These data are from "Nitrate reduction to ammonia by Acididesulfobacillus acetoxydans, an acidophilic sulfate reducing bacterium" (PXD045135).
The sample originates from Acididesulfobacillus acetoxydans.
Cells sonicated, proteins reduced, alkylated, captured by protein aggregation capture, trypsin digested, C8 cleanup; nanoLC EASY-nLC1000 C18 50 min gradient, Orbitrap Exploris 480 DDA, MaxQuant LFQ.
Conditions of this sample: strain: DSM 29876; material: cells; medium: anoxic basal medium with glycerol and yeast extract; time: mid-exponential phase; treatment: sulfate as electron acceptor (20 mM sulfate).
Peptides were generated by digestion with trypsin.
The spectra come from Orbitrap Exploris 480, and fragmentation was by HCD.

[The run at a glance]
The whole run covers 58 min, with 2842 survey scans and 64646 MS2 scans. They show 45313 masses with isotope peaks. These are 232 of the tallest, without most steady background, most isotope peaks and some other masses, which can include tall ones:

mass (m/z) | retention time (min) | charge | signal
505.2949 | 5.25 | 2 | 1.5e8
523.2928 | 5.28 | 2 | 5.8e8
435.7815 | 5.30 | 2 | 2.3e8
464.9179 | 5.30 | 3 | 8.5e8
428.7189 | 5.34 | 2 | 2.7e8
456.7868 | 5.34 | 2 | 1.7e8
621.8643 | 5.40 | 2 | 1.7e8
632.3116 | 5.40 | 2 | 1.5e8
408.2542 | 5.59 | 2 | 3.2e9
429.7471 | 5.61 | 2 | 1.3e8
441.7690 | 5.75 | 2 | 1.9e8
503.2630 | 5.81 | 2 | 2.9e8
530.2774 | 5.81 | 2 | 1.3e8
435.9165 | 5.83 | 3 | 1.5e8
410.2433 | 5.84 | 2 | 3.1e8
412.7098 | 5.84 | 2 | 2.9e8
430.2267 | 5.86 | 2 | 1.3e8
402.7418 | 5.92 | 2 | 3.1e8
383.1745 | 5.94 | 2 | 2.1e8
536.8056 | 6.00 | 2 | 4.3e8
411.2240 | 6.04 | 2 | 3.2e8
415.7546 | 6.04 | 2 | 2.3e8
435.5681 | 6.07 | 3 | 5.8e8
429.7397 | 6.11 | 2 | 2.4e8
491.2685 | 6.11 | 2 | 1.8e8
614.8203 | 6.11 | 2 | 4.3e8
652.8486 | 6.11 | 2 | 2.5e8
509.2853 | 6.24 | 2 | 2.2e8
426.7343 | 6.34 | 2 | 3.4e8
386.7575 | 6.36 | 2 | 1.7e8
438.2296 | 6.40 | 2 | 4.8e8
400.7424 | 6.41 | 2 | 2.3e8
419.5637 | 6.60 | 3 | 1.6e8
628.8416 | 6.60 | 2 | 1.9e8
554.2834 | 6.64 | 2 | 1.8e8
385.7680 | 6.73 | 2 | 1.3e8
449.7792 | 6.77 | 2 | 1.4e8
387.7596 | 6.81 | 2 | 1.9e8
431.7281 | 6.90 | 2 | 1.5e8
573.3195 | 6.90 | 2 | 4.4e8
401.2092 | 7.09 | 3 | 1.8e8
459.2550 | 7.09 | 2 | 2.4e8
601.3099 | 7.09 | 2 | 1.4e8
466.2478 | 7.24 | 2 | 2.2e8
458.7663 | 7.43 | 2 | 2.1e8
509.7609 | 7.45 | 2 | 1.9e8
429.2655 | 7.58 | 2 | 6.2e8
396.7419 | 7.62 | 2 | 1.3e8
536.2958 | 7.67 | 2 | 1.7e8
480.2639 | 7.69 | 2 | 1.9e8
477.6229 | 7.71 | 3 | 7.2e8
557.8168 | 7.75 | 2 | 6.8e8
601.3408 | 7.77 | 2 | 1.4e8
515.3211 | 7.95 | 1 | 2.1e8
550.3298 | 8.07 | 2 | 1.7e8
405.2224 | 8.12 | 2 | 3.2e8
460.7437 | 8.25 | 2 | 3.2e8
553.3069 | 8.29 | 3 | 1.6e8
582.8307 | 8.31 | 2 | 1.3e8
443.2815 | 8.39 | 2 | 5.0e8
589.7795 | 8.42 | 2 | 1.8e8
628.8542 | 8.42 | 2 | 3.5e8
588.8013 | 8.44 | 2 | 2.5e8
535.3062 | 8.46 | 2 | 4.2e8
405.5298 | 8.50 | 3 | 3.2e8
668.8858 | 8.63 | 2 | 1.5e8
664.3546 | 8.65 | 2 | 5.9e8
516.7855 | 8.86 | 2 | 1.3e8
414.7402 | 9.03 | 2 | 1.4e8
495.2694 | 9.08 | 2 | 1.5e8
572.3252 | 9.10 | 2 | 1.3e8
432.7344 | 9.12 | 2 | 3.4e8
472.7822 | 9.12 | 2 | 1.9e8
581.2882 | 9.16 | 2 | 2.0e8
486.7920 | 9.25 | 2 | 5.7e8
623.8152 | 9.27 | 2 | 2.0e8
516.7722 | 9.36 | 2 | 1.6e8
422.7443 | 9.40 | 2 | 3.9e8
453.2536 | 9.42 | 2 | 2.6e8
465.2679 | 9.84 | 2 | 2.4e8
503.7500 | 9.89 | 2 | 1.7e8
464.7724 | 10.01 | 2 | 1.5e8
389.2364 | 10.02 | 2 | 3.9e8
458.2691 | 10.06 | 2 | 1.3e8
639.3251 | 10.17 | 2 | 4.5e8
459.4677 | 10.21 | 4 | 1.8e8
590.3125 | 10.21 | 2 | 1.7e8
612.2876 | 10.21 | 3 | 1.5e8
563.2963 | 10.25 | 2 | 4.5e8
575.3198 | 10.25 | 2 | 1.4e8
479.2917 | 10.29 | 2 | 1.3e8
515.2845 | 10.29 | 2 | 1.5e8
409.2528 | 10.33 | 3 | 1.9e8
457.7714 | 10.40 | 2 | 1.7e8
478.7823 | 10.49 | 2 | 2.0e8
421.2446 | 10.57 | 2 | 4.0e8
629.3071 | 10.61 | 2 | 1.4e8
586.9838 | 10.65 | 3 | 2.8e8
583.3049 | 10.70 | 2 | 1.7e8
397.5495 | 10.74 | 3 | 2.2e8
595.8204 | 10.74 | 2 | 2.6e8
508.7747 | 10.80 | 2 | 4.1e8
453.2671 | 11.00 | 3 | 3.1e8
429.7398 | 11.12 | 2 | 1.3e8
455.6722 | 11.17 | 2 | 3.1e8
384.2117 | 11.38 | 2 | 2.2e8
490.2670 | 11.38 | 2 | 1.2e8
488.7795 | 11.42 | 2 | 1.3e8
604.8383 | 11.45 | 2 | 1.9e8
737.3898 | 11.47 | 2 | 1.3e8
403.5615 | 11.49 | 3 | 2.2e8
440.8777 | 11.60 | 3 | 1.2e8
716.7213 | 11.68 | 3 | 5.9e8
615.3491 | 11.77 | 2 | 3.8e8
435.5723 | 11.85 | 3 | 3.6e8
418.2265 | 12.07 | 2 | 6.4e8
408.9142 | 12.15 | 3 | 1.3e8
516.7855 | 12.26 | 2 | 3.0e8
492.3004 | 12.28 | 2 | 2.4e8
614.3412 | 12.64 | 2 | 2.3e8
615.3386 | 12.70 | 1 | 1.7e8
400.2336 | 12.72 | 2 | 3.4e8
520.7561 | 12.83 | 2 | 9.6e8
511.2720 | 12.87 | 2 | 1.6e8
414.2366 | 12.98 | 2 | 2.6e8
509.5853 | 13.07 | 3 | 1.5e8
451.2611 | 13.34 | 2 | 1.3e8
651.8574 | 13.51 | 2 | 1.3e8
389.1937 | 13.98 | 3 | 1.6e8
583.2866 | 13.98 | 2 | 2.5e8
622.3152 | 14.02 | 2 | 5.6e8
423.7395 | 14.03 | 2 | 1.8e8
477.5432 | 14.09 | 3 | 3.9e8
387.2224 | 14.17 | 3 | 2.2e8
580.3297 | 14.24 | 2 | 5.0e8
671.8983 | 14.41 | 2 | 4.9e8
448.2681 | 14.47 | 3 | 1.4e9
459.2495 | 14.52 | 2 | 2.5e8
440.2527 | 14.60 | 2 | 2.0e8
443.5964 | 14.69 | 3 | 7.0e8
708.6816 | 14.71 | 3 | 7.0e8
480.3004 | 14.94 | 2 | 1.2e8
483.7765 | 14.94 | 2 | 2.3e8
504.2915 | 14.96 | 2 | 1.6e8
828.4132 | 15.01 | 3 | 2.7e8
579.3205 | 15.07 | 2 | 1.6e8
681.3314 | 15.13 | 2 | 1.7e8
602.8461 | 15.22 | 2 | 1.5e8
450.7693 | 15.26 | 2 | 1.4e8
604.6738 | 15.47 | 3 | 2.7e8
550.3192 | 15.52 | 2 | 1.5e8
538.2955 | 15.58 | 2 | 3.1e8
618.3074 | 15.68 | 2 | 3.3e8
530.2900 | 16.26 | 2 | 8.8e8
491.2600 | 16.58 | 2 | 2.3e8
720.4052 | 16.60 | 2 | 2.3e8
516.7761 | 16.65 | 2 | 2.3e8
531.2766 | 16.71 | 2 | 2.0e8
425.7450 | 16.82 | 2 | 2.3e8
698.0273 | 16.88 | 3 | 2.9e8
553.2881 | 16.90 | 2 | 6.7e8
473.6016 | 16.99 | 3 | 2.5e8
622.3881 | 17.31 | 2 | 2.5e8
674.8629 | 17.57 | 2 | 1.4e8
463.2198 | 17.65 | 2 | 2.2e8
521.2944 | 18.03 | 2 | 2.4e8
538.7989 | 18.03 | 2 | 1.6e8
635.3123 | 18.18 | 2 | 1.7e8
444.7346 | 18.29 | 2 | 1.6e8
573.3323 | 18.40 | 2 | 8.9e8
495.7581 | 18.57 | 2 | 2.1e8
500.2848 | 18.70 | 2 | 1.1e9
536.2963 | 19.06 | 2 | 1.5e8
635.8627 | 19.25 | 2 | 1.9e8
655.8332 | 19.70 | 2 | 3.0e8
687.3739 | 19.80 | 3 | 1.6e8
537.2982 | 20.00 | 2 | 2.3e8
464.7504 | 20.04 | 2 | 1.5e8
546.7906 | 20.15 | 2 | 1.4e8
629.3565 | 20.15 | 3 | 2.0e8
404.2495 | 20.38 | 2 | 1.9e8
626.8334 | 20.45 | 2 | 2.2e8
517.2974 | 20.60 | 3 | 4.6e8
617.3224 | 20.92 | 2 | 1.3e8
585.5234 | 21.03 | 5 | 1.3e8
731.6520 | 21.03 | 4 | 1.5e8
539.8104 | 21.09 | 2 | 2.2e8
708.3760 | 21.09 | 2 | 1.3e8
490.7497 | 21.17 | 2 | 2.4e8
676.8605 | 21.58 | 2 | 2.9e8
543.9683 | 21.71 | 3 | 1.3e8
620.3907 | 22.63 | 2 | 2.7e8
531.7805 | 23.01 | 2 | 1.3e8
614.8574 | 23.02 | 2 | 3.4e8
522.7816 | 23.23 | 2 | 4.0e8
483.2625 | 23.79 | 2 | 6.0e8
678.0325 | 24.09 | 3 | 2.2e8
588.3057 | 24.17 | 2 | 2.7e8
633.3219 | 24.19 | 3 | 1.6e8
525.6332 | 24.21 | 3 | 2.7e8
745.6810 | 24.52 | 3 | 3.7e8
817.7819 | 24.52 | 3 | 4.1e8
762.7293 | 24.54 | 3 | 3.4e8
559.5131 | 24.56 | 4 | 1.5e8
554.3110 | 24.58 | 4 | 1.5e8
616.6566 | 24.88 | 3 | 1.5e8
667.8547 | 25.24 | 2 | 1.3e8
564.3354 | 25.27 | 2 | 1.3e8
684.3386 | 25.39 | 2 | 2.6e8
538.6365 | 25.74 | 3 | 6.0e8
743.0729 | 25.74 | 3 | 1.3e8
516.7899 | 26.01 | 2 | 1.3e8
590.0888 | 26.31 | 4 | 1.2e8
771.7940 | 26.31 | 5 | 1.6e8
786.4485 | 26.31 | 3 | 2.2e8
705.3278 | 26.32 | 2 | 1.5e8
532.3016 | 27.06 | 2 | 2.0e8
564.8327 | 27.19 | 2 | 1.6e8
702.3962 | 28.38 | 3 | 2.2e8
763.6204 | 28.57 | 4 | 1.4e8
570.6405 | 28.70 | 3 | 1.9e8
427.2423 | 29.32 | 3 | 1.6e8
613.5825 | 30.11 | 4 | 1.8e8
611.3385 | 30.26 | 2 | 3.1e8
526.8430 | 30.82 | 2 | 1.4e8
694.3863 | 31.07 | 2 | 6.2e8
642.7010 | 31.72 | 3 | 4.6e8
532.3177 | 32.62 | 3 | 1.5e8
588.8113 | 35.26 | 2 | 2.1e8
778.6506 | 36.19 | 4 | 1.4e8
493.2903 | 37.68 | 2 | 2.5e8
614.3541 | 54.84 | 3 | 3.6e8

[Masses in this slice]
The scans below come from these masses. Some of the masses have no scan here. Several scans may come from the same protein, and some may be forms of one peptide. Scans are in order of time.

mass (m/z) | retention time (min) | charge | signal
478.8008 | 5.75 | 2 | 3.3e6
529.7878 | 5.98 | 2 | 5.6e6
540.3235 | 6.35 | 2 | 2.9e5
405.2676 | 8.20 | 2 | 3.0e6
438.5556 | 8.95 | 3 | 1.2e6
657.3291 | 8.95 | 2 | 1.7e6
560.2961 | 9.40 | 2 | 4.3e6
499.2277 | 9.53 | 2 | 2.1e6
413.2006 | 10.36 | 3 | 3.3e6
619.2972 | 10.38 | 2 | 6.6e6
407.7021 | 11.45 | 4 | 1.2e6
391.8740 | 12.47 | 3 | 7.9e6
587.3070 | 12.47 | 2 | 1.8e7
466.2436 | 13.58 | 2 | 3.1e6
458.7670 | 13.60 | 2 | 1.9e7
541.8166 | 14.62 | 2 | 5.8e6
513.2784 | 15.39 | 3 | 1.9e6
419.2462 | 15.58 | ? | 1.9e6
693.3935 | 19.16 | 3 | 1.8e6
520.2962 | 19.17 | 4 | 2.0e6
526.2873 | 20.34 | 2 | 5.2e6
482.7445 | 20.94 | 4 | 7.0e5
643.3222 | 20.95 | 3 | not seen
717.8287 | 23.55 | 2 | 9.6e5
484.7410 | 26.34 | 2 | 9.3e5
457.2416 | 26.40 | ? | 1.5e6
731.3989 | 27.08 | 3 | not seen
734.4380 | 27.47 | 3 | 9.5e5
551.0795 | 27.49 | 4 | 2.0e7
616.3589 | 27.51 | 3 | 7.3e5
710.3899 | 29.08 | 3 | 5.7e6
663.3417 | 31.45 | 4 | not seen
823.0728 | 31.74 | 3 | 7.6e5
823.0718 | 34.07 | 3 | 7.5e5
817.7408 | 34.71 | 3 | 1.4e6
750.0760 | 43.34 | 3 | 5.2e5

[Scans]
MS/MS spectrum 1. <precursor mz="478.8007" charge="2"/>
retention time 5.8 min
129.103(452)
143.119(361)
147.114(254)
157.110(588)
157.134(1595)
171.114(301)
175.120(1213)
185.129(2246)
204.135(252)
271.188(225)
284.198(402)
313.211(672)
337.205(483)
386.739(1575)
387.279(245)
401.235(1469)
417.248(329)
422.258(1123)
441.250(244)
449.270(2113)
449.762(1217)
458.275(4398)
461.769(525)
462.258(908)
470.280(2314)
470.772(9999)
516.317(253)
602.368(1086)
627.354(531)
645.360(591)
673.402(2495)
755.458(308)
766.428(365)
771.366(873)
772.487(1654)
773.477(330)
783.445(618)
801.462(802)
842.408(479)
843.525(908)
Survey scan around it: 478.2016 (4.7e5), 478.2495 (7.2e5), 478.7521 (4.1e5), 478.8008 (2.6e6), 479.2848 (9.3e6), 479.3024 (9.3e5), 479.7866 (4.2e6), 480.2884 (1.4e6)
Best hit: IAVAGKGGVGK
Estimated confidence: almost certain
Other possibilities: n/a
Fragment matches: y1 147.114, y2 204.135, y5 417.248, y7 602.368, y8 673.402, y8++ 337.205, y9++ 386.739, y10++ 422.258, b2 185.129, b3 284.198, y1-H2O 129.103, a2 157.134
Apparently also in the isolation window: RREEVLR (2+, m/z 479.28): y1 175.120, b2 313.211, y4 516.317, y5 645.360, b6 783.445, y6 801.462

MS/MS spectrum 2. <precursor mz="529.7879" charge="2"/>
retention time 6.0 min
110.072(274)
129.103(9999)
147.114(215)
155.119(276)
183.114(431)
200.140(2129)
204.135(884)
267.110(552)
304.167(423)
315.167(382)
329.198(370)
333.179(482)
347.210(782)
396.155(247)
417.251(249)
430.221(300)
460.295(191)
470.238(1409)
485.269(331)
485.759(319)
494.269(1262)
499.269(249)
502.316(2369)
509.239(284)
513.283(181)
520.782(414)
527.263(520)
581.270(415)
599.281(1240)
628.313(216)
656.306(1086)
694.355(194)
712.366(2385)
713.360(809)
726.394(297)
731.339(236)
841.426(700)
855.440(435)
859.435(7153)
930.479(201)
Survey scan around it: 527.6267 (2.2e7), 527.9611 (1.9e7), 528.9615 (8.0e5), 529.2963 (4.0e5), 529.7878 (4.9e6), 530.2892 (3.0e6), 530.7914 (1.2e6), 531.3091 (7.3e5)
Best hit: AKFLEHEGK
Estimated confidence: almost certain
Other possibilities: n/a
Fragment matches: y1 147.114, y2 204.135, y3 333.179, y4 470.238, y5 599.281, y6 712.366, y7 859.435, y7++ 430.221, y8++ 494.269, b2 200.140, b3 347.210, b4 460.295, b6 726.394, b7 855.440, y1-H2O 129.103, y3-H2O 315.167, y5-H2O 581.270, y6-H2O 694.355, y7-H2O 841.426, y8-NH3++ 485.759, b2-NH3 183.114, b3-H2O 329.198, precursor-H2O++ 520.782, int(EH) 267.110, int(EHE) 396.155, int(LEHE) 509.239, int(FLEH) 527.263, imm. H 110.072

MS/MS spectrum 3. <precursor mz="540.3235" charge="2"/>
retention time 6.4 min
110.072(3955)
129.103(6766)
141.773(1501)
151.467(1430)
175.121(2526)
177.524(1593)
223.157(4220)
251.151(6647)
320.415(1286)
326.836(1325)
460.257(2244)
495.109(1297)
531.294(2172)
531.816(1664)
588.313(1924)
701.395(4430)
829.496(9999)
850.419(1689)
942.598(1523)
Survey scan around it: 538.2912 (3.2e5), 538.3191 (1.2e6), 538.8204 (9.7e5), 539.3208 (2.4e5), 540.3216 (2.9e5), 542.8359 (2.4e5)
Best hit: HLKITSQPR
Estimated confidence: almost certain
Other possibilities: n/a
Fragment matches: y1 175.121, y5 588.313, y6 701.395, y7 829.496, b2 251.151, a2 223.157, precursor-NH3++ 531.816, imm. H 110.072

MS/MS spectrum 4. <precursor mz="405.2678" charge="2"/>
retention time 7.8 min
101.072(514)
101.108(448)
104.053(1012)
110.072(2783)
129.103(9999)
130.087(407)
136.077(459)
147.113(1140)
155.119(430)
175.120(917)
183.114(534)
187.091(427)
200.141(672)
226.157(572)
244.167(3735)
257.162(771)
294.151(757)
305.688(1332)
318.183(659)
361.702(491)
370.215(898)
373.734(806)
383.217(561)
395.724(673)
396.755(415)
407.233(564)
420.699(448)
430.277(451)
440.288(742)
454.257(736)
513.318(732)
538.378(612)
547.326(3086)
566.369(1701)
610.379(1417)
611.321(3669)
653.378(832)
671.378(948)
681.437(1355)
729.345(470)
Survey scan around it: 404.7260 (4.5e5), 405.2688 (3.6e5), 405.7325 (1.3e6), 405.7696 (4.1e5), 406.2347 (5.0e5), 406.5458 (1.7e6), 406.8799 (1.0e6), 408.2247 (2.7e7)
Best hit: KAGIPVPK
Estimated confidence: almost certain
Other possibilities: n/a
Fragment matches: y1 147.113, y2 244.167, y4 440.288, y7 681.437, b2 200.141, b3 257.162, b6 566.369, y1-H2O 129.103, y1-NH3 130.087, y2-H2O 226.157, b2-NH3 183.114, a1 101.108, a6 538.378, precursor-NH3++ 396.755

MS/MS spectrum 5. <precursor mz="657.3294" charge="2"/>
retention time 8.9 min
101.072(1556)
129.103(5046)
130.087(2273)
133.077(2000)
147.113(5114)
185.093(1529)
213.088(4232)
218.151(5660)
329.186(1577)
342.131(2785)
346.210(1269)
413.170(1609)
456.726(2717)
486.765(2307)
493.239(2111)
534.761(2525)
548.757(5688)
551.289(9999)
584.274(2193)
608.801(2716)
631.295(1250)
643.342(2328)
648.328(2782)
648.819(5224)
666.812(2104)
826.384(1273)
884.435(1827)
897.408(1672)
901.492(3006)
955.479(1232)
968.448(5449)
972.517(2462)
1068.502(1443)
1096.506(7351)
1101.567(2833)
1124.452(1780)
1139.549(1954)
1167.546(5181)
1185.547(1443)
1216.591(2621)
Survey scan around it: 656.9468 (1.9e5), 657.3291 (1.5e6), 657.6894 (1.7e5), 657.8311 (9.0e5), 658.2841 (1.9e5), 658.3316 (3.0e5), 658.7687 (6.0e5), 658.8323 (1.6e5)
Best hit: PDEAGAREAAQAK
Estimated confidence: almost certain
Other possibilities: n/a
Fragment matches: y1 147.113, y2 218.151, y3 346.210, y9 901.492, y10 972.517, y10++ 486.765, y11 1101.567, y11++ 551.289, y12 1216.591, y12++ 608.801, b2 213.088, b3 342.131, b4 413.170, b9 897.408, b10 968.448, b11 1096.506, b11++ 548.757, b12 1167.546, b12++ 584.274, y1-H2O 129.103, y1-NH3 130.087, y3-NH3 329.186, a2 185.093, a12 1139.549, precursor-H2O++ 648.328, precursor-NH3++ 648.819, imm. Q 101.072

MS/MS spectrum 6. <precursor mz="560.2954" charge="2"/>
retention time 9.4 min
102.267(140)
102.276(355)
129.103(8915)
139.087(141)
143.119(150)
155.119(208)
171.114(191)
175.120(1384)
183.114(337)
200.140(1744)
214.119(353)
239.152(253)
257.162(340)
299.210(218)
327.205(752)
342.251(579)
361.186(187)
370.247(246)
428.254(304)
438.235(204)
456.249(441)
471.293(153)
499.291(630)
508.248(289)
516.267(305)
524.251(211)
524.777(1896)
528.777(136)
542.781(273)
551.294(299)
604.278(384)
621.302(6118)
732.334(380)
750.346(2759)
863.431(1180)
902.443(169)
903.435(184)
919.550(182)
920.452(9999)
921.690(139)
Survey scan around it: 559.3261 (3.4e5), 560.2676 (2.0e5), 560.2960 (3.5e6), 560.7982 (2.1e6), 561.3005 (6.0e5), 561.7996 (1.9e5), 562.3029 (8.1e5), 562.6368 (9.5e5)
Best hit: AKGLEPYADR
Estimated confidence: almost certain
Other possibilities: n/a
Fragment matches: y1 175.120, y3 361.186, y4 524.251, y5 621.302, y6 750.346, y7 863.431, y8 920.452, y9++ 524.777, b2 200.140, b3 257.162, b4 370.247, b5 499.291, y5-NH3 604.278, y6-H2O 732.334, y8-H2O 902.443, y9-NH3++ 516.267, b2-NH3 183.114, b3-H2O 239.152, a4 342.251, a5 471.293, precursor-H2O++ 551.294, int(GL-CO) 143.119, int(GL) 171.114, int(KGL) 299.210, int(KGLE) 428.254

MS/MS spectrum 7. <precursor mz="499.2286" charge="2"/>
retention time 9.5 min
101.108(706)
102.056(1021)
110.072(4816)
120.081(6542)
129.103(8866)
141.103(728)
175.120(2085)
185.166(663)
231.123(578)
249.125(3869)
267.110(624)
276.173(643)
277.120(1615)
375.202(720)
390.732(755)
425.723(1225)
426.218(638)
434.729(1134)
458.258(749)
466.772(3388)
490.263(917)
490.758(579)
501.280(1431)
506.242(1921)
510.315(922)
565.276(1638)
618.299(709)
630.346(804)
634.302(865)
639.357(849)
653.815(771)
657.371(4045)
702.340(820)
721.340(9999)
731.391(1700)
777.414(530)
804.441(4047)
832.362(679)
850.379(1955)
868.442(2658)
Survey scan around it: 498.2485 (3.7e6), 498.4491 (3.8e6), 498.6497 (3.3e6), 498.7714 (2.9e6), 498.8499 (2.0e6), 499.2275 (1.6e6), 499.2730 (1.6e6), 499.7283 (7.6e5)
Best hit: FESQMAER
Estimated confidence: almost certain
Other possibilities: n/a
Fragment matches: y1 175.120, y3 375.202, y4 506.242, y5 634.302, y6 721.340, y7 850.379, b2 277.120, y7-H2O 832.362, a2 249.125, imm. E 102.056, imm. F 120.081

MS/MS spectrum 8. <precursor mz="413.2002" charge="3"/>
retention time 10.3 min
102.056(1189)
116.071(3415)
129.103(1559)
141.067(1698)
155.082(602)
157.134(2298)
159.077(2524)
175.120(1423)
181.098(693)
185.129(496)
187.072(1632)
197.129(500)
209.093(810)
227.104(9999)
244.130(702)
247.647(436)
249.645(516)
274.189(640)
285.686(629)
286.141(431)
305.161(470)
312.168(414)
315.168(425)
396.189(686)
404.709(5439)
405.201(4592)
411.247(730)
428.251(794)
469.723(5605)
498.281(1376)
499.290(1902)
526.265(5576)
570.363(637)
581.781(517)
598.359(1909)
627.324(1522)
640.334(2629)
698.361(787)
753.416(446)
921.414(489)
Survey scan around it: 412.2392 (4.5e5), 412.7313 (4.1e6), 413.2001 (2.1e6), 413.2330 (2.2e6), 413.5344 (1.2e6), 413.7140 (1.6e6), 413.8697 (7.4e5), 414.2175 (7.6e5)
Best hit: GEIDAEEYRR
Estimated confidence: almost certain
Other possibilities: n/a
Fragment matches: y1 175.120, y3++ 247.647, y4++ 312.168, y7++ 469.723, y8++ 526.265, b2 187.072, y7-NH3 921.414, y9-H2O++ 581.781, a2 159.077, imm. E 102.056

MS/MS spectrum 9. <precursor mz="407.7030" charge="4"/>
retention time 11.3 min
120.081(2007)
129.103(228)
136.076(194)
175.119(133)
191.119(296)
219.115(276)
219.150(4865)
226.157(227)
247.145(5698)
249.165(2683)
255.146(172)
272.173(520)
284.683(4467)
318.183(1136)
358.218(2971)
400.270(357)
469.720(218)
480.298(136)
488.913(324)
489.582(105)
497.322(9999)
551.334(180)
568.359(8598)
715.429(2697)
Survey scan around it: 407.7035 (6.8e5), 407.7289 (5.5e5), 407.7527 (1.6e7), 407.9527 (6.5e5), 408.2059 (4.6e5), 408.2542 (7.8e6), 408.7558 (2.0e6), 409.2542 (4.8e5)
Best hit: YARGEIDAEEYRR
Estimated confidence: highly likely
Other possibilities: n/a
Fragment matches: y1 175.119, y7++ 469.720, y12+++ 488.913, imm. Y 136.076

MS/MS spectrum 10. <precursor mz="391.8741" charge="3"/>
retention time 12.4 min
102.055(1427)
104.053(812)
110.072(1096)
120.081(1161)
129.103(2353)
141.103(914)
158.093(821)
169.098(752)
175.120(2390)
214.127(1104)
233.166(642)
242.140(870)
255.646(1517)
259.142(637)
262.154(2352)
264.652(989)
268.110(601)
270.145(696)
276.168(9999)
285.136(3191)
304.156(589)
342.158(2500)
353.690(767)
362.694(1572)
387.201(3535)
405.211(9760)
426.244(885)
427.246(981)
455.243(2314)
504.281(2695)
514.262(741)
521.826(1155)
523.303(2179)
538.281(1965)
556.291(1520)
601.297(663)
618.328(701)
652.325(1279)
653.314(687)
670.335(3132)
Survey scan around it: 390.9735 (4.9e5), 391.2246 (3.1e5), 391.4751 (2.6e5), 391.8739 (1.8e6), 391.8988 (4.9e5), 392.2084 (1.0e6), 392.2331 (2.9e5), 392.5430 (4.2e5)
Best hit: FHGLTNVETR
Estimated confidence: almost certain
Other possibilities: n/a
Fragment matches: y1 175.120, y2 276.168, y3 405.211, y4 504.281, y5 618.328, b2 285.136, b3 342.158, b4 455.243, b5 556.291, b6 670.335, y1-NH3 158.093, y2-NH3 259.142, y3-H2O 387.201, y5-NH3 601.297, b5-H2O 538.281, b6-H2O 652.325, b6-NH3 653.314, a4 427.246, imm. E 102.055, imm. H 110.072, imm. F 120.081

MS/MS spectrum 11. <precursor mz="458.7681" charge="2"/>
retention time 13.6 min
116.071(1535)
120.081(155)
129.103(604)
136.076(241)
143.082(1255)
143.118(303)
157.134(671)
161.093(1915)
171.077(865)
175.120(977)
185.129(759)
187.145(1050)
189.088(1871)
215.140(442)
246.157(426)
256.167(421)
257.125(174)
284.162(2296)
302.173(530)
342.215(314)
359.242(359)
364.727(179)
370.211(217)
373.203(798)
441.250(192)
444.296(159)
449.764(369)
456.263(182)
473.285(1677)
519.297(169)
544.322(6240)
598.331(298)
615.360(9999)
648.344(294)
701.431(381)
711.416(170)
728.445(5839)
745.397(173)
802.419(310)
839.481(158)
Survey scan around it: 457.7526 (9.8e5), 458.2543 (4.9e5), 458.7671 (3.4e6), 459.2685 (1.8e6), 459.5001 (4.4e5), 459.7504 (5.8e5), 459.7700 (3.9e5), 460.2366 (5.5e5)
Best hit: STLAANLAR
Estimated confidence: almost certain
Other possibilities: n/a
Fragment matches: y1 175.120, y2 246.157, y3 359.242, y4 473.285, y5 544.322, y6 615.360, y7 728.445, y7++ 364.727, b2 189.088, b3 302.173, y3-NH3 342.215, y4-NH3 456.263, y6-NH3 598.331, y7-NH3 711.416, b2-H2O 171.077, b3-H2O 284.162, a2 161.093, precursor-H2O++ 449.764, int(AA) 143.082, int(LA-CO) 157.134, int(LA) 185.129, int(TL-CO) 187.145, int(TL) 215.140, int(LAA) 256.167, int(AAN) 257.125, int(LAAN) 370.211

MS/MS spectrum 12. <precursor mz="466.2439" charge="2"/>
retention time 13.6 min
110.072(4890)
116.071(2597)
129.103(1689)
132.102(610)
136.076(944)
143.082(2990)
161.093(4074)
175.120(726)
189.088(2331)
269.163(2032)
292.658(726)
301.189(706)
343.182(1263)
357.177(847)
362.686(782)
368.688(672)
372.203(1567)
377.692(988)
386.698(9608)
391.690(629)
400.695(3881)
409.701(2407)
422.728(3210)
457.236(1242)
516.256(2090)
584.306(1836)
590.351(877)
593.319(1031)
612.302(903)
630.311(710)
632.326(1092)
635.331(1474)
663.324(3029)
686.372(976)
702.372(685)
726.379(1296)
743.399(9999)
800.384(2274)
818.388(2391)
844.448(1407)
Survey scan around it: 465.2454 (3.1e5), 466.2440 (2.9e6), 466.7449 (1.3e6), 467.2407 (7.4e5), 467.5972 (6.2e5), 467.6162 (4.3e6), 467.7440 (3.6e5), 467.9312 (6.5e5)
Best hit: STGNRFHL
Estimated confidence: almost certain
Other possibilities: n/a
Fragment matches: y1 132.102, y2 269.163, y5 686.372, y6 743.399, y6++ 372.203, y7 844.448, y7++ 422.728, b2 189.088, b5 516.256, b6 663.324, b7 800.384, b7++ 400.695, y6-NH3 726.379, b7-H2O++ 391.690, a2 161.093, a6 635.331, precursor-H2O++ 457.236, imm. H 110.072

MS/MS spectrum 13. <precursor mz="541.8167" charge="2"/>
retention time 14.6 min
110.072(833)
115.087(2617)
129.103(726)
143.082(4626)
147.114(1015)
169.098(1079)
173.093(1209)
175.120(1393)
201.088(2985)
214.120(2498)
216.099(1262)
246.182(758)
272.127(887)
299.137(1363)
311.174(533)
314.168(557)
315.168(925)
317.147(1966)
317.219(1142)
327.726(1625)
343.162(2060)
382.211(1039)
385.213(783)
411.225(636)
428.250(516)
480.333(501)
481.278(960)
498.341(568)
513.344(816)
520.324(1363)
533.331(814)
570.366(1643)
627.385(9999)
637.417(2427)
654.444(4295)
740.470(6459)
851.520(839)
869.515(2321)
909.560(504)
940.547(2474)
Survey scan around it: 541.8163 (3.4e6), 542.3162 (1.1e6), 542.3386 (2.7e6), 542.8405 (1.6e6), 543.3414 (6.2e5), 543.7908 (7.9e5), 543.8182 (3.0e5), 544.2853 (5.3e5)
Best hit: AAAELGGPVAVK
Estimated confidence: almost certain
Other possibilities: n/a
Fragment matches: y1 147.114, y2 246.182, y3 317.219, y5 513.344, y6 570.366, y7 627.385, y8 740.470, y9 869.515, y10 940.547, b2 143.082, b3 214.120, b4 343.162, y1-H2O 129.103, a2 115.087, a4 315.168, int(AE-CO) 173.093, int(AE) 201.088, int(AAE) 272.127, int(GGPV) 311.174

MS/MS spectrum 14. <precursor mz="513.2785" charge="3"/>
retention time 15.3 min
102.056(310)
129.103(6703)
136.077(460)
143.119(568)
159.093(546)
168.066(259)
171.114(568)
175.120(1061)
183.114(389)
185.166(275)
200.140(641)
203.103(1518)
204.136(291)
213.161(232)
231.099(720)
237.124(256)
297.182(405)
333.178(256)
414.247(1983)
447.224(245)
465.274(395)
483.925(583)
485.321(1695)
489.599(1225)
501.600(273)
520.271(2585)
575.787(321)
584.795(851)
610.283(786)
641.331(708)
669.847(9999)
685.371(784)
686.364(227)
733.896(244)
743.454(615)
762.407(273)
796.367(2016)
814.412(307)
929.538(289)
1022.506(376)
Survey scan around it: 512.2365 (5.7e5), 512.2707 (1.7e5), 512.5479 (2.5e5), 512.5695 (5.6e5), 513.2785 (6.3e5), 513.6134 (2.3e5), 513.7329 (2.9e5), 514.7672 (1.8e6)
Relative to scan 6, the neutral mass is about 418.24 Da heavier. Recurring here: that scan's b2 and y1. Shifted by that mass, divided by the ion's charge: that scan's y9++ to 733.896 (y12++ here).
Best hit: AKGLEPYADRYVR
Estimated confidence: almost certain
Other possibilities: n/a
Fragment matches: y1 175.120, y4++ 297.182, y8++ 520.271, y9++ 584.795, y10++ 641.331, y11++ 669.847, y12++ 733.896, y12+++ 489.599, b2 200.140, y8-NH3 1022.506, y9-H2O++ 575.787, b2-NH3 183.114, int(GL-CO) 143.119, int(GL) 171.114, imm. E 102.056, imm. Y 136.077
Apparently also in the isolation window: TEWYNEGK (2+, m/z 513.73): y2 204.136, b2 231.099, y3 333.178, y4 447.224, y5 610.283, y6 796.367

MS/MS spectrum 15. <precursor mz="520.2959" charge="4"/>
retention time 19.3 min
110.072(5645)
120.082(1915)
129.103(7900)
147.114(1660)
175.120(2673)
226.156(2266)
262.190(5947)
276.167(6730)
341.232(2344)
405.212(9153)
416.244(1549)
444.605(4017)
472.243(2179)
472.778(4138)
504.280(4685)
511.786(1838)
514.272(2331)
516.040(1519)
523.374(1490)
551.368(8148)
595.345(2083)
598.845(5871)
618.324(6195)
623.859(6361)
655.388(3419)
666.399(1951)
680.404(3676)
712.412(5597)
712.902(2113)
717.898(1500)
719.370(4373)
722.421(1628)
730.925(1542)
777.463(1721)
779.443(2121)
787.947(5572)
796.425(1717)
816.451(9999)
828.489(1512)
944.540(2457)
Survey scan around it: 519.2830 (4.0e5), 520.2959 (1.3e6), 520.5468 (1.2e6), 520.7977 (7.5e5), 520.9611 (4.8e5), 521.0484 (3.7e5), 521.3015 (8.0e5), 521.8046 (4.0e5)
Relative to scan 10, this peptide measures about 904.55 Da heavier. The peaks in common include scan 10's y1, y2, y3, y4 and y5.
Best hit: ALRPLPEKFHGLTNVETR
Estimated confidence: almost certain
Other possibilities: n/a
Fragment matches: y1 175.120, y2 276.167, y3 405.212, y4 504.280, y5 618.324, y6 719.370, b3 341.232, b5 551.368, b7 777.463, b10++ 595.345, b11++ 623.859, b11+++ 416.244, b12++ 680.404, b13++ 730.925, b14++ 787.947, a5 523.374, precursor-NH3++++ 516.040, imm. H 110.072, imm. F 120.082

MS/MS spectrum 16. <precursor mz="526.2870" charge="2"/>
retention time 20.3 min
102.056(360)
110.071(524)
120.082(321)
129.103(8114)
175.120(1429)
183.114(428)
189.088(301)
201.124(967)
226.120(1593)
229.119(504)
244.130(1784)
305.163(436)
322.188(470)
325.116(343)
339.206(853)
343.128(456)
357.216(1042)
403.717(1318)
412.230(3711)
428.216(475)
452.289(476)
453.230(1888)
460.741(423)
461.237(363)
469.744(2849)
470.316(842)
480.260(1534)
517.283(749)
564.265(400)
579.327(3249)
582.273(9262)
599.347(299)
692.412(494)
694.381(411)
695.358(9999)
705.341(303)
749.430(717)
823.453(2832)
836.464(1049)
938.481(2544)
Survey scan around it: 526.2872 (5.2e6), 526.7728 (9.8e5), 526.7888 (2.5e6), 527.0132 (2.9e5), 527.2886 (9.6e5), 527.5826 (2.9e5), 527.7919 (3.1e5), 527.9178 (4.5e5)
Best hit: LDKIEMFR
Estimated confidence: almost certain
Other possibilities: n/a
Fragment matches: y1 175.120, y2 322.188, y3 453.230, y4 582.273, y5 695.358, y6 823.453, y6++ 412.230, y7 938.481, y7++ 469.744, b2 229.119, b3 357.216, b5 599.347, y2-NH3 305.163, y4-H2O 564.265, y6-NH3++ 403.717, y7-H2O++ 460.741, b3-H2O 339.206, b4-H2O 452.289, a2 201.124, precursor-H2O++ 517.283, int(DK) 244.130, imm. E 102.056, imm. F 120.082
Apparently also in the isolation window: ESSGIVSFAR (2+, m/z 526.77): y4 480.260, y5 579.327, y6 692.412, y7 749.430, y8 836.464

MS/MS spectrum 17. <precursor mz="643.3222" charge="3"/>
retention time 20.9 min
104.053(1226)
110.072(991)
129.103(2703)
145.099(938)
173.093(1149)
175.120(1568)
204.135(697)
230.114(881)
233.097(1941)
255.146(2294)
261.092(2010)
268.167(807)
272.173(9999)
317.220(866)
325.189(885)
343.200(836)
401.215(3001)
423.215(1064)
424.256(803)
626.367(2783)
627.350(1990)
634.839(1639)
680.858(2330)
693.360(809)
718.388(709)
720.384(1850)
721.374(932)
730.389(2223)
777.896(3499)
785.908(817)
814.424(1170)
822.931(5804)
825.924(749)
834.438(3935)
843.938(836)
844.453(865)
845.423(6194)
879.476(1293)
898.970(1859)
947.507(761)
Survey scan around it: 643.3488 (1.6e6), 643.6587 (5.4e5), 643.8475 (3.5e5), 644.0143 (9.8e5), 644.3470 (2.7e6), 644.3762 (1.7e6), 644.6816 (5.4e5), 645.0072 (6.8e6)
Best hit: MEIDNSAVGRHPEFGIR
Estimated confidence: highly likely
Other possibilities: n/a
Fragment matches: y1 175.120, y6 718.388, y13++ 720.384, y14++ 777.896, y15++ 834.438, b2 261.092, y15-NH3++ 825.924, a2 233.097, imm. M 104.053, imm. H 110.072
Apparently also in the isolation window: ATIGQVGNLEHENIHLGK (3+, m/z 644.01): b2 173.093, y2 204.135, y3 317.220, b4 343.200, b7 627.350, y8 947.507

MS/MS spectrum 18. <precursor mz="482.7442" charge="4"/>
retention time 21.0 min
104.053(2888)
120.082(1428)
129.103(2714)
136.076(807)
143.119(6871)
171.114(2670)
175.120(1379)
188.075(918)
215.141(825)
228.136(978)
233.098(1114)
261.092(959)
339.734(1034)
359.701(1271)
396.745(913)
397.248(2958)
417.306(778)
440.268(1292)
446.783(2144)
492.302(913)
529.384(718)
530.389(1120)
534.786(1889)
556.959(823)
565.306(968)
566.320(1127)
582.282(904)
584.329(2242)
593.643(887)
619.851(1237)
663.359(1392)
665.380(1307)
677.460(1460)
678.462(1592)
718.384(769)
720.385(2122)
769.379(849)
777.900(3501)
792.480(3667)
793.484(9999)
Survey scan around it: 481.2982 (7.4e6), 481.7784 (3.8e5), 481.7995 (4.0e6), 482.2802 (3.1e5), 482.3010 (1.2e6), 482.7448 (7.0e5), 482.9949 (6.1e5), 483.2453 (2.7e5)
Same neutral mass as scan 17, at another charge and at about the same time. Shared peaks include that scan's b2, y1, y6, y13++ and y14++.
Best hit: MEIDNSAVGRHPEFGIR
Estimated confidence: almost certain
Other possibilities: n/a
Fragment matches: y1 175.120, y4 492.302, y6 718.384, y6++ 359.701, y9++ 534.786, y10++ 584.329, y11++ 619.851, y12++ 663.359, y13++ 720.385, y14++ 777.900, b2 261.092, y14-NH3++ 769.379, a2 233.098, int(AVG) 228.136, imm. M 104.053, imm. F 120.082

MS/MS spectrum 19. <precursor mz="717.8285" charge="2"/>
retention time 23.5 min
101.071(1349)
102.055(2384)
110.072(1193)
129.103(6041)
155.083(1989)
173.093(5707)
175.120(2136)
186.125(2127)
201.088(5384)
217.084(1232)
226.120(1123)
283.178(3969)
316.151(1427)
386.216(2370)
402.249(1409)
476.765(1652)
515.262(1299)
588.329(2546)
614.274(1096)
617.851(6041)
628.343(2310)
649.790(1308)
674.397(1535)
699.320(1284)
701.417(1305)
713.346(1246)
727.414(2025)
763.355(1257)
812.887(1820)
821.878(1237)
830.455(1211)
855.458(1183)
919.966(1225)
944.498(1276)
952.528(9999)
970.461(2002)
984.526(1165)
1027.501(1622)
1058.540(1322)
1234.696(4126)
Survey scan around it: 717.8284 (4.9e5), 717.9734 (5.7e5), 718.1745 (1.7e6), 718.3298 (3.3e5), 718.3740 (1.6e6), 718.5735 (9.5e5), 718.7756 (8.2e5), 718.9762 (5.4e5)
Best hit: M[Oxidation]DNNNELWQVR
Estimated confidence: highly likely
Other possibilities: n/a
Fragment matches: y1 175.120, y3 402.249, y4 588.329, y5 701.417, y6 830.455, y7 944.498, y8 1058.540, imm. Q 101.071, imm. E 102.055
Apparently also in the isolation window: AETDVVTISHHHFDHDAVQVLPGKPQVIEGPGR (5+, m/z 717.97): b2 201.088, y4 386.216, y5 515.262, y6 628.343, y7 727.414, y9 952.528, y12 1234.696

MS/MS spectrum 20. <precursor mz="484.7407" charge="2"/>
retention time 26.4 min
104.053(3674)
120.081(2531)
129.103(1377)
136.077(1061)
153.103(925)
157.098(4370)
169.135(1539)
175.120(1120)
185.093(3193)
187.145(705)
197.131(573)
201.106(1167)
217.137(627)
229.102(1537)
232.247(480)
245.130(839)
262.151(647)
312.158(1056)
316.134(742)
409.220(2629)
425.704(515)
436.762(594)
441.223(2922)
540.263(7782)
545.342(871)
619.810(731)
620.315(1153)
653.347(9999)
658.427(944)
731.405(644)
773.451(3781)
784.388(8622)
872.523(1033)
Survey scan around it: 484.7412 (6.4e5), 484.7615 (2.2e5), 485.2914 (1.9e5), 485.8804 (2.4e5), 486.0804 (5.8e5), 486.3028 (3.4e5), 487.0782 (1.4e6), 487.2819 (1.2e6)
Best hit: SPMLMFSR
Estimated confidence: almost certain
Other possibilities: n/a
Fragment matches: y1 175.120, y2 262.151, y3 409.220, y4 540.263, y5 653.347, y6 784.388, y7++ 441.223, b2 185.093, b3 316.134, a2 157.098, int(PM-CO) 201.106, int(PM) 229.102, imm. M 104.053, imm. F 120.081

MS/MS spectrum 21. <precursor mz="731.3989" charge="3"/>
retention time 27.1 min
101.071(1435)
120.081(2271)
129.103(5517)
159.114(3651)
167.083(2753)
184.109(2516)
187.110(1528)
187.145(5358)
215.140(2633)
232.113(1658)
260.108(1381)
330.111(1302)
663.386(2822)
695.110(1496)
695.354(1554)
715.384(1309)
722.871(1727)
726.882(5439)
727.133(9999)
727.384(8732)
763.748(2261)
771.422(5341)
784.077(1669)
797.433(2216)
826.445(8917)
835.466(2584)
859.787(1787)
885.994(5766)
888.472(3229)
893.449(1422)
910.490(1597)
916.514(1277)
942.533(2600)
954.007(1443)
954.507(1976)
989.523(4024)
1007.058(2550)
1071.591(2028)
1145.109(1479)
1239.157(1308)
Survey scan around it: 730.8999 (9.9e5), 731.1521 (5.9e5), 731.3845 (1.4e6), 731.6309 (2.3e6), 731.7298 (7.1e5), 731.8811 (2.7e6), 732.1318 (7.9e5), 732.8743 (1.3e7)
Best hit: TLASPSRLEHGFNFFKGVGK
Estimated confidence: about even
Other possibilities: n/a
Fragment matches: y16++ 910.490, y17++ 954.007, y18++ 989.523, b2 215.140, y1-H2O 129.103, y2-NH3 187.110, a2 187.145, imm. F 120.081, y17++ isotope 954.507

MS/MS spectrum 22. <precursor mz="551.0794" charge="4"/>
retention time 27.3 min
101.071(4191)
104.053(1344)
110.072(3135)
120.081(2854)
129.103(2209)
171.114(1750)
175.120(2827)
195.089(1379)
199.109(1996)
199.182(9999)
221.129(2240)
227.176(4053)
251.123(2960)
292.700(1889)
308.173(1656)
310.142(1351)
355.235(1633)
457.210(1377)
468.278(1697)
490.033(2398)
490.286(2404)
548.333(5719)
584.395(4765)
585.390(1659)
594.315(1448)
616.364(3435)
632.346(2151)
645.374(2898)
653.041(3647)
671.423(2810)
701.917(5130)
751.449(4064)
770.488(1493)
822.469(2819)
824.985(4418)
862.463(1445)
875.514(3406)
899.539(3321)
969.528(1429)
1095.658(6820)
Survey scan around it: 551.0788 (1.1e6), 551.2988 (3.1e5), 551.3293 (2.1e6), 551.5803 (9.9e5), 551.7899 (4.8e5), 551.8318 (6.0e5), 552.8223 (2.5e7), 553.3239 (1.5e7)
Best hit: LIQPTFVIGHPVEVSPLAKR
Estimated confidence: almost certain
Other possibilities: n/a
Fragment matches: y1 175.120, y5 584.395, y5++ 292.700, y6 671.423, y7 770.488, y8 899.539, y10 1095.658, y10++ 548.333, y12++ 645.374, y13++ 701.917, y13+++ 468.278, y14++ 751.449, y15++ 824.985, y16++ 875.514, y17+++ 616.364, b2 227.176, b3 355.235, a2 199.182, int(IG) 171.114, int(GH) 195.089, int(PT) 199.109, int(IGH) 308.173, imm. Q 101.071, imm. H 110.072, imm. F 120.081

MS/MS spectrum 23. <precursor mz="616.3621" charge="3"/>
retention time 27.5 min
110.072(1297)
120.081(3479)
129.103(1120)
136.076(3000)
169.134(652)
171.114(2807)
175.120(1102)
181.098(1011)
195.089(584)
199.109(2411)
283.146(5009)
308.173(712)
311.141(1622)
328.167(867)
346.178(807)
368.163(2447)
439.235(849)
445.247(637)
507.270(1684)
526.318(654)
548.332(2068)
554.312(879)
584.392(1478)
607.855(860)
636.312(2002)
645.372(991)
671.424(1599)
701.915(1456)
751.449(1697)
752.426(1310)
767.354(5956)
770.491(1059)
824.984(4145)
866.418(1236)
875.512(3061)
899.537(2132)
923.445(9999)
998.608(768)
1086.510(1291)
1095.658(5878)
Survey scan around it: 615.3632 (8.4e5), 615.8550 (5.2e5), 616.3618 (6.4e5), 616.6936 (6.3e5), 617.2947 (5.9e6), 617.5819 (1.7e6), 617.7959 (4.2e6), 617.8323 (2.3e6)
Compared with scan 22, this peptide measures about 354.22 Da lighter. The peaks in common include scan 22's y8, y10, y10++, y12++, y13++, y14++, y15++ and y16++.
Best hit: PTFVIGHPVEVSPLAKR
Estimated confidence: almost certain
Other possibilities: n/a
Fragment matches: y1 175.120, y5 584.392, y6 671.424, y7 770.491, y8 899.537, y9 998.608, y10 1095.658, y10++ 548.332, y12++ 645.372, y13++ 701.915, y14++ 751.449, y15++ 824.984, y16++ 875.512, b2 199.109, b3 346.178, b4 445.247, y11-H2O++ 607.855, b2-H2O 181.098, b3-H2O 328.167, a2 171.114, int(GH) 195.089, int(IGH) 308.173, imm. H 110.072, imm. F 120.081

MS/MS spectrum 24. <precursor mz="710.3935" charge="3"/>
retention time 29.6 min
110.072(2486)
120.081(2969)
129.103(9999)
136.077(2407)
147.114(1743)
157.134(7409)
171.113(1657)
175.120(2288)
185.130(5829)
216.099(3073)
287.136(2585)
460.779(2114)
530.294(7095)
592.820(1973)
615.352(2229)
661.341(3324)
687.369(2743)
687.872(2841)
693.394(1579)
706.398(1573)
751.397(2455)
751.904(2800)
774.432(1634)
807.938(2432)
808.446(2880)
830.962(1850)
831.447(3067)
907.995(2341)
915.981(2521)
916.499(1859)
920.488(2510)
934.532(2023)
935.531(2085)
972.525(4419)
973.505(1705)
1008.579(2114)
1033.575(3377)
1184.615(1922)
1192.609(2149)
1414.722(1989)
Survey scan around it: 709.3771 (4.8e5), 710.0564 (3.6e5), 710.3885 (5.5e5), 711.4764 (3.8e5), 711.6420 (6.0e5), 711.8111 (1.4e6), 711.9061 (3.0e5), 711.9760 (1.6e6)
Best hit: ALESLLQGRDTLAVMPTGAGK isolated at M+1
Estimated confidence: almost certain
Other possibilities: n/a
Fragment matches: y1 147.114, y6 530.294, y7 661.341, y9 831.447, y14++ 687.369, y15++ 751.397, y16++ 807.938, y18++ 907.995, y19++ 972.525, b2 185.130, b11 1184.615, b11++ 592.820, y1-H2O 129.103, a2 157.134, int(AV) 171.113, int(TGAG) 287.136, y14++ isotope 687.872, y15++ isotope 751.904, y16++ isotope 808.446

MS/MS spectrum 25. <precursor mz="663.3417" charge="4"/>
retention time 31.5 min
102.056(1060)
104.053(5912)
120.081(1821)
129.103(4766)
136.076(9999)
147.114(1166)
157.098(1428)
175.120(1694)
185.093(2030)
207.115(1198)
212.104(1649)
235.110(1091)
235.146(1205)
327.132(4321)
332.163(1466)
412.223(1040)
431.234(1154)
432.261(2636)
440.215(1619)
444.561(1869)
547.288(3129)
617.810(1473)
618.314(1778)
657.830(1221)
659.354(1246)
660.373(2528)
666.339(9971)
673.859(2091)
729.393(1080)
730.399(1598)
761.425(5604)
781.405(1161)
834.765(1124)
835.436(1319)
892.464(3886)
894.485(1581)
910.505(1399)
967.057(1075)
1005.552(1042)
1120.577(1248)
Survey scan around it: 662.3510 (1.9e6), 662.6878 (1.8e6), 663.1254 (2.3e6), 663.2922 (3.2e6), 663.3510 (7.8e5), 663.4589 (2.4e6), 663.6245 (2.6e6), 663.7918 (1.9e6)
Best hit: MDNNNELWQVRLDKIEMFRAK
Estimated confidence: highly likely
Other possibilities: n/a
Fragment matches: y1 147.114, y6 781.405, y7 894.485, y14++ 910.505, y15++ 967.057, y1-H2O 129.103, y8-NH3 1005.552, y9-NH3 1120.577, imm. E 102.056, imm. M 104.053, imm. F 120.081

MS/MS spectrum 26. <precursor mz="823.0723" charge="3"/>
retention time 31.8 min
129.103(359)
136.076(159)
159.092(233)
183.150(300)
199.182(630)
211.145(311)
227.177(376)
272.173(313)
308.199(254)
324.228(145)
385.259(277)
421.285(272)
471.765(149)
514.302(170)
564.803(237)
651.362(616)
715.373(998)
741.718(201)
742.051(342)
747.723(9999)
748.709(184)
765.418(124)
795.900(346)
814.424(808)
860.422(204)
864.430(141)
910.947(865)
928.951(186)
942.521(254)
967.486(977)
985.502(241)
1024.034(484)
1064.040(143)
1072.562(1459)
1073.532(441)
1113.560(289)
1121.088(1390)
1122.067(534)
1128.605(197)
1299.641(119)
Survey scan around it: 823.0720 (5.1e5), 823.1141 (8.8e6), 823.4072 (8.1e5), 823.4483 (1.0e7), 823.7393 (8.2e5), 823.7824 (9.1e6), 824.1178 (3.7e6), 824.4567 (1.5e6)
Best hit: M[Oxidation]DNNNELWQVRLDKIEMFR
Estimated confidence: less likely
Other possibilities: MDNNNELWQVRLDKIEM[Oxidation]FR - less likely
Too few site-determining ions to place the modification firmly.
Fragment matches for the leading candidate: imm. W 159.092
Apparently also in the isolation window: LLPPIITENYGQWKYHEIPR (3+, m/z 823.11): b2 227.177, y2 272.173, b3 324.228, y3 385.259, y4 514.302, y5 651.362, y6 814.424, y7 942.521

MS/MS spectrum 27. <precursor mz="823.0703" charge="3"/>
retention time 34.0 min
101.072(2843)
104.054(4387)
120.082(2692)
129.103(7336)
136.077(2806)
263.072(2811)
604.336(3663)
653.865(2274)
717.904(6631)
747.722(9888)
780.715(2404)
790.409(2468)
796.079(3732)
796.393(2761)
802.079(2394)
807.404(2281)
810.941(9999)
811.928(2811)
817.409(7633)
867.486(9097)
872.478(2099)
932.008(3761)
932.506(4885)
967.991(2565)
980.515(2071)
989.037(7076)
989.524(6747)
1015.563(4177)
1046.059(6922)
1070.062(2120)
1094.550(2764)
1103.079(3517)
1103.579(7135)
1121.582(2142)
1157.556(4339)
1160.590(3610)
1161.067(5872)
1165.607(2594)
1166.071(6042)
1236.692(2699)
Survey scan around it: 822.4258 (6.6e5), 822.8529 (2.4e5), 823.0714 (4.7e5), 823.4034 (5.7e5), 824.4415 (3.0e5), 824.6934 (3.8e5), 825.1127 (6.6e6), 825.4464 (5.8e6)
Best hit: M[Oxidation]DNNNELWQVRLDKIEMFR
Estimated confidence: almost certain
Other possibilities: n/a
Fragment matches: y9++ 604.336, y10++ 653.865, y11++ 717.904, y12++ 810.941, y13++ 867.486, y14++ 932.008, y15++ 989.037, y16++ 1046.059, y17++ 1103.079, y18++ 1160.590, b2 263.072, y15-NH3++ 980.515, y17-NH3++ 1094.550, precursor-NH3+++ 817.409, imm. Q 101.072, imm. M 104.054, imm. F 120.082, y14++ isotope 932.506, y17++ isotope 1103.579

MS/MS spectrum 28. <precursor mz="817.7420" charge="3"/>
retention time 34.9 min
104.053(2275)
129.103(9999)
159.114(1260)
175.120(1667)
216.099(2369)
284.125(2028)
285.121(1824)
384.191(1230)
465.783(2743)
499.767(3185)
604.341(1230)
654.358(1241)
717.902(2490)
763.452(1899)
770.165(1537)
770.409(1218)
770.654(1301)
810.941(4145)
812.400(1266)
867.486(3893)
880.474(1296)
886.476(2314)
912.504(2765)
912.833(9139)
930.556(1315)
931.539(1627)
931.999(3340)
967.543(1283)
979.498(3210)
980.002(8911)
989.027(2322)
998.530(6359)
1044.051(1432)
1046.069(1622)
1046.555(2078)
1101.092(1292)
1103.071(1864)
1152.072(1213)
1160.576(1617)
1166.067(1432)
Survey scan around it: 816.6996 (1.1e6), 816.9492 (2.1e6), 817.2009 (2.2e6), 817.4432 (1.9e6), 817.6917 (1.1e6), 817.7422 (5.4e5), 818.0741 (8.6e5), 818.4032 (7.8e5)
Relative to scan 27, the neutral mass is about 15.98 Da lighter. Recurring here: that scan's y9++, y11++, y12++, y13++, y14++, y15++, y17++ and y18++.
Best hit: MDNNNELWQVRLDKIEMFR
Estimated confidence: almost certain
Other possibilities: n/a
Fragment matches: y1 175.120, y9++ 604.341, y11++ 717.902, y12++ 810.941, y13++ 867.486, y14++ 931.999, y15++ 989.027, y17++ 1103.071, y18++ 1160.576, y18-NH3++ 1152.072, imm. M 104.053

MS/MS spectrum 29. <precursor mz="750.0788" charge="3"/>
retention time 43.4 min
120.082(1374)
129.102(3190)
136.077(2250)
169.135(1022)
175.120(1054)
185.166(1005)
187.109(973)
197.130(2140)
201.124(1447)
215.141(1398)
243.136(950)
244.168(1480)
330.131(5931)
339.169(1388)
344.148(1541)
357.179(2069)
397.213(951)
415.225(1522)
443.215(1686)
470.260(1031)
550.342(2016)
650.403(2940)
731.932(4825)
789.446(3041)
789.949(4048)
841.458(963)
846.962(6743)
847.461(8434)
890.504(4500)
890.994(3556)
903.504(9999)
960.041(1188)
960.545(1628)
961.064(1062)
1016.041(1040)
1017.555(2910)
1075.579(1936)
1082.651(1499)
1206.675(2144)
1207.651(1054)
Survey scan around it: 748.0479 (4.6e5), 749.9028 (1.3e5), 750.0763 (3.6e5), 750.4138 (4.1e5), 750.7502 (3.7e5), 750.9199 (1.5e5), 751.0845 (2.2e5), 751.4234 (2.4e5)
Best hit: VDDILDDYSIPLGQIRFLR
Estimated confidence: almost certain
Other possibilities: n/a
Fragment matches: y1 175.120, y9++ 550.342, y11++ 650.403, y12++ 731.932, y13++ 789.446, y14++ 846.962, y15++ 903.504, y16++ 960.041, y17++ 1017.555, b3 330.131, b4 443.215, y9-NH3 1082.651, a2 187.109, int(SI) 201.124, int(DDI) 344.148, imm. F 120.082, imm. Y 136.077, y13++ isotope 789.949, y14++ isotope 847.461, y16++ isotope 960.545

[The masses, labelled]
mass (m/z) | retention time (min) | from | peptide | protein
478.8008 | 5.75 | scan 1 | IAVAGKGGVGK | Carbon monoxide dehydrogenase accessory protein CooC (A0A8S0X5P8)
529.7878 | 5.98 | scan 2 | AKFLEHEGK | Succinate-CoA ligase (ADP-forming) (A0A8S0X6C8)
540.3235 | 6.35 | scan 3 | HLKITSQPR | Glycolate oxidase iron-sulfur subunit (A0A8S0WKM8)
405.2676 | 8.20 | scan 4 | KAGIPVPK | Succinate-CoA ligase (ADP-forming) (A0A8S0X6C8)
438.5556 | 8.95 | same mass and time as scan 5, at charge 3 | PDEAGAREAAQAK | lysS
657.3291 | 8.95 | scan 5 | PDEAGAREAAQAK | lysS
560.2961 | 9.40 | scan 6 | AKGLEPYADR | lysS
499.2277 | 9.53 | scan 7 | FESQMAER | lysS
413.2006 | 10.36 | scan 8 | GEIDAEEYRR | SHOCT domain protein (A0A8S0Y357)
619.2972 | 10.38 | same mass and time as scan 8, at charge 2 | GEIDAEEYRR | SHOCT domain protein (A0A8S0Y357)
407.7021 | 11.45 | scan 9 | YARGEIDAEEYRR | SHOCT domain protein (A0A8S0Y357)
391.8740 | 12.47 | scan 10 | FHGLTNVETR | lysS
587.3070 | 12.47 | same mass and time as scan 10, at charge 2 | FHGLTNVETR | lysS
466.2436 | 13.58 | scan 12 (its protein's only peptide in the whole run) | STGNRFHL | Cytochrome b subunit of formate dehydrogenase (A0A8S0WZV6) (rests on one peptide)
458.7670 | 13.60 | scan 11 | STLAANLAR | Carbon monoxide dehydrogenase accessory protein CooC (A0A8S0X5P8)
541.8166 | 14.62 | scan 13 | AAAELGGPVAVK | Succinate-CoA ligase (ADP-forming) (A0A8S0X6C8)
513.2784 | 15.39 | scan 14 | AKGLEPYADRYVR | lysS
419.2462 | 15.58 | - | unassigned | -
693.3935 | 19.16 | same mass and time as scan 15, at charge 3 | ALRPLPEKFHGLTNVETR | lysS
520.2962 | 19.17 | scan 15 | ALRPLPEKFHGLTNVETR | lysS
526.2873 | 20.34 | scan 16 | LDKIEMFR | lysS
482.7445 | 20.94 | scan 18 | MEIDNSAVGRHPEFGIR | Succinate-CoA ligase (ADP-forming) (A0A8S0X6C8)
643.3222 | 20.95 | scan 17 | MEIDNSAVGRHPEFGIR | Succinate-CoA ligase (ADP-forming) (A0A8S0X6C8)
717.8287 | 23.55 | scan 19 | M[Oxidation]DNNNELWQVR | lysS
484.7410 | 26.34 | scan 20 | SPMLMFSR | Succinate-CoA ligase (ADP-forming) (A0A8S0X6C8)
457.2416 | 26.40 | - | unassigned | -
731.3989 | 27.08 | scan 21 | TLASPSRLEHGFNFFKGVGK (uncertain) | Glycolate oxidase iron-sulfur subunit (A0A8S0WKM8), if the peptide is right
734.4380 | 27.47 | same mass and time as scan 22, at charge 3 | LIQPTFVIGHPVEVSPLAKR | lysS
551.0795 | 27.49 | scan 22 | LIQPTFVIGHPVEVSPLAKR | lysS
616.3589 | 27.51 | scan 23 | PTFVIGHPVEVSPLAKR | lysS
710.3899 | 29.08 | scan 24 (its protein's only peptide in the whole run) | ALESLLQGRDTLAVMPTGAGK isolated at M+1 | DNA helicase RecQ (A0A8S0Y2C7) (rests on one peptide)
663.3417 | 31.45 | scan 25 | MDNNNELWQVRLDKIEMFRAK | lysS
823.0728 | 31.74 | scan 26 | M[Oxidation]DNNNELWQVRLDKIEMFR (only a guess) | lysS, if the peptide is right
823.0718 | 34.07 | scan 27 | M[Oxidation]DNNNELWQVRLDKIEMFR | lysS
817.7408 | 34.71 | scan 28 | MDNNNELWQVRLDKIEMFR | lysS
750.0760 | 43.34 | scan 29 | VDDILDDYSIPLGQIRFLR | Carbon monoxide dehydrogenase accessory protein CooC (A0A8S0X5P8)

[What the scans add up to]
- Scans 1, 11 and 29: 3 peptides of Carbon monoxide dehydrogenase accessory protein CooC (DEACI_1306, A0A8S0X5P8). These scans cover residues 3-22 and 83-101 of its 253 residues.
- Scans 2, 4, 13, 17, 18 and 20: 5 peptides of Succinate-CoA ligase (ADP-forming) (DEACI_2821, A0A8S0X6C8). These scans cover residues 2-10, 15-22, 35-46, 115-122 and 208-224 of its 425 residues.
- Scans 5, 6, 7, 10, 14, 15, 16, 19, 22, 23, 25, 27 and 28: 12 peptides of Lysine--tRNA ligase (lysS, A0A8S0W1U6). These scans cover residues 1-32, 131-148, 327-339, 365-384 and 421-428 of its 492 residues. Scan 26 may belong here too.
- Scans 8 and 9: 2 peptides of SHOCT domain protein (DEACI_1590, A0A8S0Y357). These scans cover residues 72-84 of its 91 residues.